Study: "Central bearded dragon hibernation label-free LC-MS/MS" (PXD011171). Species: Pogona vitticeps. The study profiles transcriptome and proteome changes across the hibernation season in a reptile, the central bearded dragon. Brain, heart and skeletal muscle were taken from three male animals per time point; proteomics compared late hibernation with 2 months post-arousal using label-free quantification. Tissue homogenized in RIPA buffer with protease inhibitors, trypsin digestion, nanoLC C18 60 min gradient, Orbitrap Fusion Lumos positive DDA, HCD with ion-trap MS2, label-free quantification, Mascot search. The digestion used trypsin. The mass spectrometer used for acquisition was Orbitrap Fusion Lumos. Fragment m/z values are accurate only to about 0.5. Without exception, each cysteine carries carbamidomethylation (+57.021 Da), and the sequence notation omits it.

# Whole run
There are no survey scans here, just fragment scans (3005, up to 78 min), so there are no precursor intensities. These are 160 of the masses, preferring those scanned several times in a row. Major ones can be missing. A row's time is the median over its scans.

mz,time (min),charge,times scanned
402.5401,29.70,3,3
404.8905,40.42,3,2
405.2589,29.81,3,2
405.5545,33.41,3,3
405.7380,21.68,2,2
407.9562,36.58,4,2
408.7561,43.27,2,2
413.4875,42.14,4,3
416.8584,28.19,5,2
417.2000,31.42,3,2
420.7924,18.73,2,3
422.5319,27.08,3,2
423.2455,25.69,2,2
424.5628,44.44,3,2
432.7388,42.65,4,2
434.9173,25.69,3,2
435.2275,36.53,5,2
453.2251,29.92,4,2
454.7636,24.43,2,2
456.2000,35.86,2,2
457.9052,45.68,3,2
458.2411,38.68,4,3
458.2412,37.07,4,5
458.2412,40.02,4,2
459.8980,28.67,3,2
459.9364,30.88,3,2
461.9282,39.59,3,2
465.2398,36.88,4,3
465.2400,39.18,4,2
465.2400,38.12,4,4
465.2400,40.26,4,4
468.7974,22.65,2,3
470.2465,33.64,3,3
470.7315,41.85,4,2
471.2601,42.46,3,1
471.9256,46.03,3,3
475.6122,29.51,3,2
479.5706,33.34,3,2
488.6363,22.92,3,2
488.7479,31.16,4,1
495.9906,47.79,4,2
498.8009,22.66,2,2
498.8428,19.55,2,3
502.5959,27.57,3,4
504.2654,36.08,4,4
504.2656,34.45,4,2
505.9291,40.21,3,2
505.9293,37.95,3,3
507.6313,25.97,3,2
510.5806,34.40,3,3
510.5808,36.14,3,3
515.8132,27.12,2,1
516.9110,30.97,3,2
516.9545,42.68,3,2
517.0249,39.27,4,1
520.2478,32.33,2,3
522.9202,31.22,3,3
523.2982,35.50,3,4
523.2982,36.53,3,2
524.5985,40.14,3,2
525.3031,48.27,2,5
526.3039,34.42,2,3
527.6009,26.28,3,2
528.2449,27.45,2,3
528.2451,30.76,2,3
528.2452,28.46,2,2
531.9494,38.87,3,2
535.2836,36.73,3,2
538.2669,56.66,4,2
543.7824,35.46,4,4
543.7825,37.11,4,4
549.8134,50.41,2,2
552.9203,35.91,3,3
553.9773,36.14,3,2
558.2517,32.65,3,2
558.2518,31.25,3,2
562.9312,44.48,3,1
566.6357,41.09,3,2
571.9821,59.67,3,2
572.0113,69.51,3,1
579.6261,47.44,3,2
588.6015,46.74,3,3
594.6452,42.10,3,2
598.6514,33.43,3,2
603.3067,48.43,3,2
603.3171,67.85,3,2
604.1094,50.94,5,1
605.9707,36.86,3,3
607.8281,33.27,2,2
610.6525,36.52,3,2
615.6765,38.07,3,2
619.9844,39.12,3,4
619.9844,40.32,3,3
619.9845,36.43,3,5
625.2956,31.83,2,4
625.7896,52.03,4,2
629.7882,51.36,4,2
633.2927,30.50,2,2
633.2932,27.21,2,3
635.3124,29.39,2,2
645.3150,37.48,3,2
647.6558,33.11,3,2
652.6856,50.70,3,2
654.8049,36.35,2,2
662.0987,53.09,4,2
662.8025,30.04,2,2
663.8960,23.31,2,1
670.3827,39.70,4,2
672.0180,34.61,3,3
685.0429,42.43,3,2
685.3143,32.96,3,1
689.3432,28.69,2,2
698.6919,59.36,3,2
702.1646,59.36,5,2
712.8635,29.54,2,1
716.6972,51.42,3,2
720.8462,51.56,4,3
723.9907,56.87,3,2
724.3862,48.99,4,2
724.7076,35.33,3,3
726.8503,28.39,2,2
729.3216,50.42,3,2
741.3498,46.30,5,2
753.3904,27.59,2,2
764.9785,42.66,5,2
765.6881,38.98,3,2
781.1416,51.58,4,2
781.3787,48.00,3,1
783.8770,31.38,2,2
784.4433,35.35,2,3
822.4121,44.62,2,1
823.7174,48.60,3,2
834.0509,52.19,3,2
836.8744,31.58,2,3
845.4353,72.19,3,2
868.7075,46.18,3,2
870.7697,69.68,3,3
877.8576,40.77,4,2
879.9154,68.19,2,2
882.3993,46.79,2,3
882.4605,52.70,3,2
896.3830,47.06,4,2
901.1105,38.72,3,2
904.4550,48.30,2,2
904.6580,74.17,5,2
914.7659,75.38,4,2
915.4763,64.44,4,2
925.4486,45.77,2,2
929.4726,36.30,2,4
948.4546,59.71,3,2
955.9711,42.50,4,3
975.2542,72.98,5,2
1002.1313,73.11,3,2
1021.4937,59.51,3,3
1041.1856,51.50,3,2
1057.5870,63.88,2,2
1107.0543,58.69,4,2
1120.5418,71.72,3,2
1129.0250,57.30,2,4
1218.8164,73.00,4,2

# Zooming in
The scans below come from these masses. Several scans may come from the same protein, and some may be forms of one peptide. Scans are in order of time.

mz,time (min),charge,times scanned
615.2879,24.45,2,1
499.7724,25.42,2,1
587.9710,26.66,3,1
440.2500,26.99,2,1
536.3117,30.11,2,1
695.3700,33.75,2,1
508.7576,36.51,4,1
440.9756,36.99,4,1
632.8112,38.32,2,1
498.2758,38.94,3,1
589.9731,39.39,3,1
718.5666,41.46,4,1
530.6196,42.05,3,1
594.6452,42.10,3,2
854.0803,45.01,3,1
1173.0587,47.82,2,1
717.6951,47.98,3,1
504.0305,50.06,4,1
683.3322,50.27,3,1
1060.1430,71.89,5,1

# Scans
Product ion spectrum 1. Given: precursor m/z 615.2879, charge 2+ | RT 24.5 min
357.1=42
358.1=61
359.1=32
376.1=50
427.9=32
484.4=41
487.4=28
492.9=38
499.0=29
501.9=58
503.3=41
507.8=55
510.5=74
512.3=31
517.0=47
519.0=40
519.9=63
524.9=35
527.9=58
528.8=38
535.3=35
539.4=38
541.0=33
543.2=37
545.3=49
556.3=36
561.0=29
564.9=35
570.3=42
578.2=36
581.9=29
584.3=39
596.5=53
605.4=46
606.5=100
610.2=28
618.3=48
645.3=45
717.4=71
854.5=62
What it could be:
- TNCHVDEKAR, confident
What each peak is: [(358.1, "b3-H2O"), (376.1, "b3"), (427.9, "y7(2+)"), (499.0, "y8-H2O(2+)"), (503.3, "y4"), (507.8, "y8(2+)"), (564.9, "y9(2+)"), (606.5, "p-H2O(2+)"), (618.3, "y5"), (717.4, "y6"), (854.5, "y7")]

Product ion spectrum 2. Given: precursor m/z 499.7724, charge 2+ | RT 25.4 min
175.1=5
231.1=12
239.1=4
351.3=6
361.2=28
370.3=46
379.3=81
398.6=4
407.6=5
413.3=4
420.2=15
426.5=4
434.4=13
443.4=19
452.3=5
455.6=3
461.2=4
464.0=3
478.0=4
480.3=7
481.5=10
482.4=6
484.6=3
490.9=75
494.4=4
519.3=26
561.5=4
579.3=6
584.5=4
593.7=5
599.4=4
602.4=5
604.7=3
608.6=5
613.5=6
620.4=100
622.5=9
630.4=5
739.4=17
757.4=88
What it could be:
- [Acetyl]-AKHTVSSAR, confident
What each peak is: [(175.1, "y1"), (351.3, "a3"), (361.2, "b3-H2O"), (370.3, "y7-H2O(2+)"), (379.3, "y7(2+) or b3"), (420.2, "y4"), (434.4, "y8-H2O(2+)"), (443.4, "y8(2+)"), (452.3, "a4"), (480.3, "b4"), (490.9, "p-H2O(2+)"), (519.3, "y5"), (561.5, "b5-H2O"), (579.3, "b5"), (602.4, "y6-H2O"), (620.4, "y6"), (739.4, "y7-H2O"), (757.4, "y7")]

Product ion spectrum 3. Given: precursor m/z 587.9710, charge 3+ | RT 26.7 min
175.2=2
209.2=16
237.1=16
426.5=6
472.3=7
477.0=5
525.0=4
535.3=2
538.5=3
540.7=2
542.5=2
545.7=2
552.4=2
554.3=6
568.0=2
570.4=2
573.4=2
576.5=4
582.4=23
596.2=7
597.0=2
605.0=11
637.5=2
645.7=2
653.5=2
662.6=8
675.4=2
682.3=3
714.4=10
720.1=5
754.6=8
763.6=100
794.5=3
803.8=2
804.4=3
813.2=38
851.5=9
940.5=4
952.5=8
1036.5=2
What it could be:
- HVSDDQKTHKNPSLR, confident
What each peak is: [(209.2, "a2"), (237.1, "b2"), (426.5, "y7(2+)"), (472.3, "y4"), (477.0, "y8(2+)"), (525.0, "b9(2+)"), (554.3, "b5"), (582.4, "p-H2O(3+)"), (605.0, "y10(2+)"), (662.6, "y11(2+)"), (682.3, "b6"), (714.4, "y6"), (720.1, "y12(2+)"), (763.6, "y13(2+)"), (794.5, "b14(2+)"), (813.2, "y14(2+)"), (851.5, "y7"), (952.5, "y8")]

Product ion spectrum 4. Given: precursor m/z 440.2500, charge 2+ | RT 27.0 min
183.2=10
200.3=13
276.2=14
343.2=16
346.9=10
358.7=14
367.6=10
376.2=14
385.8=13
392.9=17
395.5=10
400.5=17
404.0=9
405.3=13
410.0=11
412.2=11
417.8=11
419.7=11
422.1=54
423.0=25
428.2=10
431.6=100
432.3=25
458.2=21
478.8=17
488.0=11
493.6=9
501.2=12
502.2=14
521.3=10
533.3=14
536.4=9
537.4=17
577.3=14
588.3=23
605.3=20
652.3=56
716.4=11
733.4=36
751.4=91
What it could be:
- KVDDFKK, confident
What each peak is: [(200.3, "a2"), (343.2, "b3"), (376.2, "y6(2+)"), (405.3, "y3-NH3"), (431.6, "p-H2O(2+)"), (458.2, "b4"), (537.4, "y4"), (588.3, "b5-NH3"), (605.3, "b5"), (652.3, "y5"), (716.4, "b6-NH3"), (733.4, "b6"), (751.4, "y6")]

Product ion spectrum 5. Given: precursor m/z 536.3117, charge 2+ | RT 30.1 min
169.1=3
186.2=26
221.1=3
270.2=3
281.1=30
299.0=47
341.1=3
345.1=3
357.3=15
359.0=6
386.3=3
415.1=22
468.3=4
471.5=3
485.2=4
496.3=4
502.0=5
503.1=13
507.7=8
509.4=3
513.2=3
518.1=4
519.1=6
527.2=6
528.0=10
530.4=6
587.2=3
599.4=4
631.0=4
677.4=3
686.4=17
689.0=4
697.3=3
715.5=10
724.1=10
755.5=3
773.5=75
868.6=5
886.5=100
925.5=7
What it could be:
- GKLSSNQPIK, confident
What each peak is: [(169.1, "b2-NH3"), (186.2, "b2"), (281.1, "b3-H2O"), (299.0, "b3"), (357.3, "y3"), (386.3, "b4"), (468.3, "y4-NH3"), (485.2, "y4"), (507.7, "y9(2+)"), (587.2, "b6"), (599.4, "y5"), (686.4, "y6"), (715.5, "b7"), (755.5, "y7-H2O"), (773.5, "y7"), (868.6, "y8-H2O"), (886.5, "y8"), (925.5, "b9")]

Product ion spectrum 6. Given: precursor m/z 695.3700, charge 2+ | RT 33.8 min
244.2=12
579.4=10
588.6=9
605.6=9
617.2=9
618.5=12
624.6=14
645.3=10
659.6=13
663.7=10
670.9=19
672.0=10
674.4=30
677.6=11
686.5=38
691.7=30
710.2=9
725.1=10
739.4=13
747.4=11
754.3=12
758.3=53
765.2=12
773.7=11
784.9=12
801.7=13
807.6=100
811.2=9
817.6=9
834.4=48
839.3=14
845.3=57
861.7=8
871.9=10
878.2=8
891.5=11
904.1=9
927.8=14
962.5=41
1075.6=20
What it could be:
- AAATLKSENSEIR, confident
What each peak is: [(624.6, "y11(2+)"), (686.5, "p-H2O(2+)"), (747.4, "y6"), (834.4, "y7"), (962.5, "y8"), (1075.6, "y9")]

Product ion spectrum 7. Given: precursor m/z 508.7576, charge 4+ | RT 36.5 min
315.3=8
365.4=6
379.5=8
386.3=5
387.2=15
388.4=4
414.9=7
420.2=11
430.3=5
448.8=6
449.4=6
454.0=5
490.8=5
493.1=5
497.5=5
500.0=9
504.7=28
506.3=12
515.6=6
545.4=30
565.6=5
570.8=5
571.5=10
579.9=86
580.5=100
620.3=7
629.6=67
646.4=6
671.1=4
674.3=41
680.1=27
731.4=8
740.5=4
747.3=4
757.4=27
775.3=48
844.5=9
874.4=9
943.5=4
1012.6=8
What it could be:
- DRTGDETVFDRPKEAPAK, confident
What each peak is: [(315.3, "y3"), (386.3, "y4"), (387.2, "y10(3+)"), (420.2, "y11(3+)"), (430.3, "b4"), (448.8, "y8(2+)"), (506.3, "y9(2+)"), (545.4, "b5"), (570.8, "y10-H2O(2+)"), (579.9, "y10(2+)"), (620.3, "y11-H2O(2+)"), (629.6, "y11(2+)"), (671.1, "y12-H2O(2+)"), (674.3, "b6"), (680.1, "y12(2+)"), (740.5, "y7"), (747.3, "a7"), (757.4, "b7-H2O"), (775.3, "b7"), (874.4, "b8"), (943.5, "b17(2+)")]

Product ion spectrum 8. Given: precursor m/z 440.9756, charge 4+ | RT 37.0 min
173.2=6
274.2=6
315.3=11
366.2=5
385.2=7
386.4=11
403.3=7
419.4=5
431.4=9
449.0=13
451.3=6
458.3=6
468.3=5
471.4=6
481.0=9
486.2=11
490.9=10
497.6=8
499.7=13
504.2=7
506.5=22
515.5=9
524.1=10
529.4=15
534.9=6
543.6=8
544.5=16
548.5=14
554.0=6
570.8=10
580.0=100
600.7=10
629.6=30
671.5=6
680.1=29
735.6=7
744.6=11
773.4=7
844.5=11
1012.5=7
Against scan 7, this peptide measures about 271.13 Da lighter. Shared peaks include scan 7's y3, y4, y8(2+), y9(2+), y10(2+) and y11(2+). Shifted by that mass: scan 7's b5 to 274.2 (b3 here), b6 to 403.3 (b4 here), b7 to 504.2 (b5 here).
What it could be:
- TGDETVFDRPKEAPAK, confident
What each peak is: [(274.2, "b3"), (315.3, "y3"), (385.2, "b4-H2O"), (386.4, "y4"), (403.3, "b4"), (449.0, "y8(2+)"), (486.2, "b5-H2O"), (504.2, "b5"), (506.5, "y9(2+)"), (515.5, "y5"), (580.0, "y10(2+)"), (629.6, "y11(2+)"), (735.6, "y13-H2O(2+)"), (744.6, "y13(2+)")]

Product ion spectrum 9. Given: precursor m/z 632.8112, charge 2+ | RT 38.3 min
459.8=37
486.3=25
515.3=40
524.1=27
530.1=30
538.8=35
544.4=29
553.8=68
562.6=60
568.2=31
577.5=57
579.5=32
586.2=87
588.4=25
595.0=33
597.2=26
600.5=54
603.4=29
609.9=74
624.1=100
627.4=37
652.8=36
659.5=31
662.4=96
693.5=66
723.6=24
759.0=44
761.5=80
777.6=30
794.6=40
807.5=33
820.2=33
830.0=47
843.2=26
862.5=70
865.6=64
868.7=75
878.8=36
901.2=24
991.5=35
What it could be:
- TGDETVFDRPK, confident
What each peak is: [(486.3, "b5-H2O"), (515.3, "y4"), (553.8, "y9(2+)"), (603.4, "b6"), (624.1, "p-H2O(2+)"), (662.4, "y5"), (761.5, "y6"), (862.5, "y7"), (991.5, "y8")]

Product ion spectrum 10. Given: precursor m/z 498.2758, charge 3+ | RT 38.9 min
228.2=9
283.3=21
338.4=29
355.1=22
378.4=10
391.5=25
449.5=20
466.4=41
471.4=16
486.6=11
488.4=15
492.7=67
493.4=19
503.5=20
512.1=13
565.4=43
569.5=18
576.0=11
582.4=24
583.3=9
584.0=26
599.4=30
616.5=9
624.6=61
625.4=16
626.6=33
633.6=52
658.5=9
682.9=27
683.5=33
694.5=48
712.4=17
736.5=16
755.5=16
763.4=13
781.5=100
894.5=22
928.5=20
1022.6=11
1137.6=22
What it could be:
- KVQDQLSEVKYR, confident
What each peak is: [(228.2, "b2"), (283.3, "y4(2+)"), (391.5, "y6(2+) or b7-H2O(2+)"), (466.4, "y3"), (471.4, "b4"), (492.7, "p-H2O(3+)"), (512.1, "y8(2+)"), (565.4, "y4"), (569.5, "y9(2+) or b10-H2O(2+)"), (582.4, "b5-NH3"), (583.3, "b5-NH3+i"), (599.4, "b5"), (633.6, "y10(2+)"), (682.9, "y11(2+)"), (694.5, "y5"), (712.4, "b6"), (763.4, "y6-H2O"), (781.5, "y6"), (894.5, "y7"), (928.5, "b8"), (1022.6, "y8"), (1137.6, "y9")]

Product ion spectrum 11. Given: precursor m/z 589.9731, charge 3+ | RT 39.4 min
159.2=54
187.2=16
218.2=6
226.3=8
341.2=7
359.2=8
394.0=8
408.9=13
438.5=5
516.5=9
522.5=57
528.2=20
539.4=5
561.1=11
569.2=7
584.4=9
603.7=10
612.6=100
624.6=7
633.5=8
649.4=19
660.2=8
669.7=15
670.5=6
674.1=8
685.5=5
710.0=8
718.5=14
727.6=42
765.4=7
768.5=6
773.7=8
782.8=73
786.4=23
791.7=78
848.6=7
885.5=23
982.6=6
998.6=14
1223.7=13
What it could be:
- SVQDDPKIVHSMNVAK, confident
What each peak is: [(159.2, "a2"), (187.2, "b2"), (218.2, "y2"), (394.0, "y7(2+)"), (408.9, "y11(3+)"), (528.2, "b5-NH3 or y14(3+)"), (561.1, "y15(3+)"), (584.4, "p-H2O(3+)"), (603.7, "b11(2+) or y11-H2O(2+)"), (612.6, "y11(2+)"), (649.4, "y6"), (669.7, "b12(2+) or y12(2+)"), (718.5, "y13-H2O(2+)"), (727.6, "y13(2+)"), (768.5, "y7-H2O"), (786.4, "y7"), (791.7, "y14(2+)"), (885.5, "y8"), (982.6, "b9"), (998.6, "y9"), (1223.7, "y11")]

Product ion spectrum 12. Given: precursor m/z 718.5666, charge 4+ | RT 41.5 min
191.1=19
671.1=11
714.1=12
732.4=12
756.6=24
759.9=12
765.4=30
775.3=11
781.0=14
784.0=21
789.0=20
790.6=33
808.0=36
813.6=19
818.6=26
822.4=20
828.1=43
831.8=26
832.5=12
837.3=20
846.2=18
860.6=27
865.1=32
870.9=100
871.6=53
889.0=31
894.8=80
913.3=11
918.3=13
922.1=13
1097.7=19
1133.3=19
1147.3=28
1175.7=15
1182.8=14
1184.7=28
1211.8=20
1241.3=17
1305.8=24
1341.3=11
What it could be:
- TSEVNCYRCGESGHLARECTIEATA, fairly confident
What each peak is: [(191.1, "y2"), (756.6, "b19(3+)"), (765.4, "y7"), (828.1, "b21(3+)"), (837.3, "b7-NH3"), (870.9, "b22(3+)"), (894.8, "b23(3+) or y8"), (1175.7, "b20-H2O(2+)"), (1184.7, "b20(2+)"), (1241.3, "b21(2+)"), (1305.8, "b22(2+)"), (1341.3, "b23(2+)")]

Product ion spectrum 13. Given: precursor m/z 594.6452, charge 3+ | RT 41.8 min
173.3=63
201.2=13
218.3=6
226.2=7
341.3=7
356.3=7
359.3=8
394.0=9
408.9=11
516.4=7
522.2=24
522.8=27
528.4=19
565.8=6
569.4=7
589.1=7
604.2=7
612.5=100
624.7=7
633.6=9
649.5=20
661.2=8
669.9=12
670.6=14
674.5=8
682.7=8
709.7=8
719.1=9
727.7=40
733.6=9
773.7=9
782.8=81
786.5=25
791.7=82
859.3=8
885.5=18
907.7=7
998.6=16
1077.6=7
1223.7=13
What it could be:
- SLQDDPKLVHSMNVAK, tentative
- SIQDDPKLVHSMNVAK, tentative
Leucine and isoleucine cannot be told apart here.
What each peak is (top candidate): [(173.3, "a2"), (201.2, "b2"), (218.3, "y2"), (394.0, "y7(2+)"), (408.9, "y11(3+)"), (528.4, "y14(3+)"), (565.8, "y15(3+)"), (612.5, "y11(2+)"), (649.5, "y6"), (669.9, "y12(2+)"), (727.7, "y13(2+)"), (733.6, "b13(2+)"), (782.8, "b14(2+)"), (786.5, "y7"), (791.7, "y14(2+)"), (885.5, "y8"), (998.6, "y9"), (1223.7, "y11")]

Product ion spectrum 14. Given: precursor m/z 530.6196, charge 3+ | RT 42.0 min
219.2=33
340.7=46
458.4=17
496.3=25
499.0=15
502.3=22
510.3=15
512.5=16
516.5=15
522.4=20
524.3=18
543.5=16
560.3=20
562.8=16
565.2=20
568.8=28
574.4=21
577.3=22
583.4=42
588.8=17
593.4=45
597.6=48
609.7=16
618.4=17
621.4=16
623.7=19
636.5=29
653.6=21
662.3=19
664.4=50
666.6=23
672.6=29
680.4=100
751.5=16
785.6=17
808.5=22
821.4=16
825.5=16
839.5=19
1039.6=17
What it could be:
- FVPKPAAAGAPSSFSR, confident
What each peak is: [(219.2, "a2"), (340.7, "y6(2+)"), (496.3, "y4"), (502.3, "y11-H2O(2+)"), (583.4, "y5"), (672.6, "y14(2+)"), (680.4, "y6"), (751.5, "y7"), (808.5, "y8"), (839.5, "b9")]

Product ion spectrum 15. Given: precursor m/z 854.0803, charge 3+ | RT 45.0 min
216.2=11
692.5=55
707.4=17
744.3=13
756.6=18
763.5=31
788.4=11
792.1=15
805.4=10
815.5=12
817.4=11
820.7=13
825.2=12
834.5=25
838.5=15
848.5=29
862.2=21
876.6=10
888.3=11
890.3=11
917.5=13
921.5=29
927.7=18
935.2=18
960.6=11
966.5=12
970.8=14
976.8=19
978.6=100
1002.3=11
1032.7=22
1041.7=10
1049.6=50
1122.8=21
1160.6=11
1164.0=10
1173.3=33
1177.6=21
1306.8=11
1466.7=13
What it could be:
- SKTYQVMKQCEQAGSAAPSVFSR, confident
What each peak is: [(216.2, "b2"), (692.5, "y6"), (707.4, "b6"), (756.6, "b12(2+)"), (763.5, "y7"), (792.1, "b13(2+)"), (817.4, "y8-NH3"), (820.7, "b14(2+)"), (825.2, "y22(3+)"), (834.5, "y8"), (838.5, "b7"), (848.5, "p-H2O(3+)"), (862.2, "y16(2+)"), (921.5, "y9"), (927.7, "y17(2+)"), (935.2, "b17(2+)"), (960.6, "y10-H2O"), (966.5, "b8"), (978.6, "y10"), (1049.6, "y11"), (1122.8, "y20(2+)"), (1160.6, "y12-NH3"), (1173.3, "y21(2+)"), (1177.6, "y12"), (1306.8, "y13"), (1466.7, "y14")]

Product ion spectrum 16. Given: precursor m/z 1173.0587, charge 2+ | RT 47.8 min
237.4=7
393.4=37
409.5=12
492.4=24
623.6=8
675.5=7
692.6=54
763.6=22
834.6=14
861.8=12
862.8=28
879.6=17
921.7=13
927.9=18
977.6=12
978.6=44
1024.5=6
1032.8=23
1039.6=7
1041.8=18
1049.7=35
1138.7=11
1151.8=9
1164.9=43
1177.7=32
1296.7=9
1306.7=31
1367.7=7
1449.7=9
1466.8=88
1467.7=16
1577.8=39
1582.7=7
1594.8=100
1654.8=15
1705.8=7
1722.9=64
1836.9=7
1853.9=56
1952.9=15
Relative to scan 15, this peptide measures about 215.12 Da lighter. Shared peaks include that scan's y8, y9, y10, y11, y12, y13, y14 and y17(2+). Shifted by that mass: that scan's b6 to 492.4 (b4 here), b7 to 623.6 (b5 here).
What it could be:
- TYQVMKQCEQAGSAAPSVFSR, confident
What each peak is: [(237.4, "a2"), (393.4, "b3"), (409.5, "y3"), (492.4, "b4"), (623.6, "b5"), (675.5, "y6-NH3"), (692.6, "y6"), (763.6, "y7"), (834.6, "y8"), (861.8, "b7-H2O or y16(2+)"), (879.6, "b7"), (921.7, "y9"), (927.9, "y17(2+)"), (978.6, "y10"), (1039.6, "b8"), (1049.7, "y11"), (1151.8, "b9-NH3"), (1177.7, "y12"), (1296.7, "b10"), (1306.7, "y13"), (1367.7, "b11"), (1449.7, "y14-NH3"), (1466.8, "y14"), (1467.7, "y14+i"), (1577.8, "y15-NH3"), (1582.7, "b14"), (1594.8, "y15"), (1705.8, "y16-NH3"), (1722.9, "y16"), (1836.9, "y17-NH3"), (1853.9, "y17"), (1952.9, "y18")]

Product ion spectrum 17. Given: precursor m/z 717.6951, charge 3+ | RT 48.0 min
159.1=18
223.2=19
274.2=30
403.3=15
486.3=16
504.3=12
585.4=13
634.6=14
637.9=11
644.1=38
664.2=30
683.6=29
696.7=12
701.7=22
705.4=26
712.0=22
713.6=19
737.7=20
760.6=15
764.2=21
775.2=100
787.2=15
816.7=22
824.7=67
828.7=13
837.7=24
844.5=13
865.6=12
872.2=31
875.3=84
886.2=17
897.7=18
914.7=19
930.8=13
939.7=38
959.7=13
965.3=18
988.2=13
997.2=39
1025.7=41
Relative to scan 8, the neutral mass is about 390.19 Da heavier. The peaks in common include scan 8's b3, b4 and b5. Shifted by that mass, divided by the ion's charge: scan 8's y3 to 705.4 (y7 here), y8(2+) to 644.1 (y12(2+) here), y9(2+) to 701.7 (y13(2+) here), y10(2+) to 775.2 (y14(2+) here), y11(2+) to 824.7 (y15(2+) here).
What it could be:
- TGDETVFDRPKEAPAKSVFG, confident
What each peak is: [(159.1, "b2"), (223.2, "y2"), (274.2, "b3"), (403.3, "b4"), (486.3, "b5-H2O"), (504.3, "b5"), (585.4, "b6-H2O"), (644.1, "y12(2+)"), (701.7, "y13(2+)"), (705.4, "y7"), (712.0, "p-H2O(3+)"), (775.2, "y14(2+)"), (824.7, "y15(2+)"), (865.6, "b8"), (872.2, "b16(2+)"), (875.3, "y16(2+)"), (930.8, "y17-H2O(2+)"), (939.7, "y17(2+)"), (965.3, "b18(2+)"), (988.2, "y18-H2O(2+)"), (997.2, "y18(2+)"), (1025.7, "y19(2+)")]

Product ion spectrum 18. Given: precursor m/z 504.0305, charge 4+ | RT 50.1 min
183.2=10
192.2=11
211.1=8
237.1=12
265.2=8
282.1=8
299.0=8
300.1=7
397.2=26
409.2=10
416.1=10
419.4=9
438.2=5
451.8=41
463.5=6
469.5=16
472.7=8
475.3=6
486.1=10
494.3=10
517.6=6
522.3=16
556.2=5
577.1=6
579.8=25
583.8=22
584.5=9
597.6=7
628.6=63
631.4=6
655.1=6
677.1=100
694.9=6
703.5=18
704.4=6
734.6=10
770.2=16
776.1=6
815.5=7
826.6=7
What it could be:
- YTPLADPPDVELAKKVTR, confident
What each peak is: [(237.1, "a2"), (265.2, "b2"), (451.8, "y12(3+)"), (475.3, "b4"), (486.1, "b9(2+)"), (522.3, "y9(2+)"), (579.8, "y10(2+)"), (583.8, "y16(3+)"), (628.6, "y11(2+)"), (631.4, "y5"), (677.1, "y12(2+)"), (734.6, "y13(2+)"), (770.2, "y14(2+)"), (815.5, "y7"), (826.6, "y15(2+)")]

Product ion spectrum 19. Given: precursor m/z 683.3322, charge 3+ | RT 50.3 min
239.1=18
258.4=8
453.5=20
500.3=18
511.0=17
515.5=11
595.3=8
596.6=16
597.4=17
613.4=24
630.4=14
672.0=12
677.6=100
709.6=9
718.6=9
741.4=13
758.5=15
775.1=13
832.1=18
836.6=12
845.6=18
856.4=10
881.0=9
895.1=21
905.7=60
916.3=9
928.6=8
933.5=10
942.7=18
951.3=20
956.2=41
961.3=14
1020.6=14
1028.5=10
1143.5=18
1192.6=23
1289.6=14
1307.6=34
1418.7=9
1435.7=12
What it could be:
- HTFNIQDGDDFQDRVLK, confident
What each peak is: [(239.1, "b2"), (258.4, "y4(2+)"), (453.5, "y7(2+)"), (500.3, "b4"), (511.0, "y8(2+)"), (515.5, "y4"), (595.3, "b5-H2O"), (613.4, "b5"), (630.4, "y5"), (677.6, "p-H2O(3+)"), (718.6, "y12(2+)"), (741.4, "b6"), (758.5, "y6"), (775.1, "y13(2+)"), (832.1, "y14(2+)"), (836.6, "b14-H2O(2+)"), (845.6, "b14(2+)"), (856.4, "b7"), (895.1, "b15(2+)"), (905.7, "y15(2+) or y7"), (942.7, "b16-H2O(2+)"), (951.3, "b16(2+)"), (956.2, "y16(2+)"), (1020.6, "y8"), (1028.5, "b9"), (1143.5, "b10"), (1192.6, "y10"), (1289.6, "y11-H2O"), (1307.6, "y11"), (1418.7, "b12"), (1435.7, "y12")]

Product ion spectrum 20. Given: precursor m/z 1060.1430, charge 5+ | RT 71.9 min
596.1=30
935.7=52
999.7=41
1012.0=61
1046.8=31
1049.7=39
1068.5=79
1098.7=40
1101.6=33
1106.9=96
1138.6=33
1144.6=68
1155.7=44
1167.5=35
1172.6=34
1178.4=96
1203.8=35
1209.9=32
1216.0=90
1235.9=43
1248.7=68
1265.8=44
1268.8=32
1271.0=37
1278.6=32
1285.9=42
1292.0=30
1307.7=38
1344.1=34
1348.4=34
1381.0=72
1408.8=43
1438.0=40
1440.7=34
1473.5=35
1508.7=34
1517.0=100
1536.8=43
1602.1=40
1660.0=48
What it could be: unidentified

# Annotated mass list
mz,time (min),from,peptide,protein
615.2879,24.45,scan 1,TNCHVDEKAR,NEB
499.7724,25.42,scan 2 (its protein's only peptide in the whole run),[Acetyl]-AKHTVSSAR,ARPC5 (rests on one peptide)
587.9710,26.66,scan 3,HVSDDQKTHKNPSLR,CAP2
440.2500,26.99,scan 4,KVDDFKK,CAVIN1
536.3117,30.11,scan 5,GKLSSNQPIK,Musculoskeletal embryonic nuclear protein 1 (A0A6J0U215)
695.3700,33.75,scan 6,AAATLKSENSEIR,P4HB
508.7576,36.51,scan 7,DRTGDETVFDRPKEAPAK,Musculoskeletal embryonic nuclear protein 1 (A0A6J0U215)
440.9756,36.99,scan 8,TGDETVFDRPKEAPAK,Musculoskeletal embryonic nuclear protein 1 (A0A6J0U215)
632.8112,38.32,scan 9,TGDETVFDRPK,Musculoskeletal embryonic nuclear protein 1 (A0A6J0U215)
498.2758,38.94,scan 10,KVQDQLSEVKYR,NEB
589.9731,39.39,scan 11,SVQDDPKIVHSMNVAK,NEB
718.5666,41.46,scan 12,TSEVNCYRCGESGHLARECTIEATA,CNBP
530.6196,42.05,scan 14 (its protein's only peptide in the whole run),FVPKPAAAGAPSSFSR,ZYX (rests on one peptide)
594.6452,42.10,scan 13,SLQDDPKLVHSMNVAK (I or L uncertain),NEB
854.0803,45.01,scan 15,SKTYQVMKQCEQAGSAAPSVFSR,Musculoskeletal embryonic nuclear protein 1 (A0A6J0U215)
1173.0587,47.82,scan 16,TYQVMKQCEQAGSAAPSVFSR,Musculoskeletal embryonic nuclear protein 1 (A0A6J0U215)
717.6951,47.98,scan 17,TGDETVFDRPKEAPAKSVFG,Musculoskeletal embryonic nuclear protein 1 (A0A6J0U215)
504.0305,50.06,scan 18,YTPLADPPDVELAKKVTR,NEB
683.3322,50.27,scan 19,HTFNIQDGDDFQDRVLK,TXN2
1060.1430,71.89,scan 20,unknown,-

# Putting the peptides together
- Scans 1, 10, 11, 13 and 18: 5 peptides of Nebulin isoform X1 (NEB, A0ABM5F1Q5). These scans cover residues 125-136, 144-153, 251-268, 1344-1359 and 3292-3307 of its 7282 residues.
- Scans 5, 7, 8, 9, 15, 16 and 17: 7 peptides of Musculoskeletal embryonic nuclear protein 1 (LOC110080623, A0A6J0U215). These scans cover residues 24-78 of its 78 residues.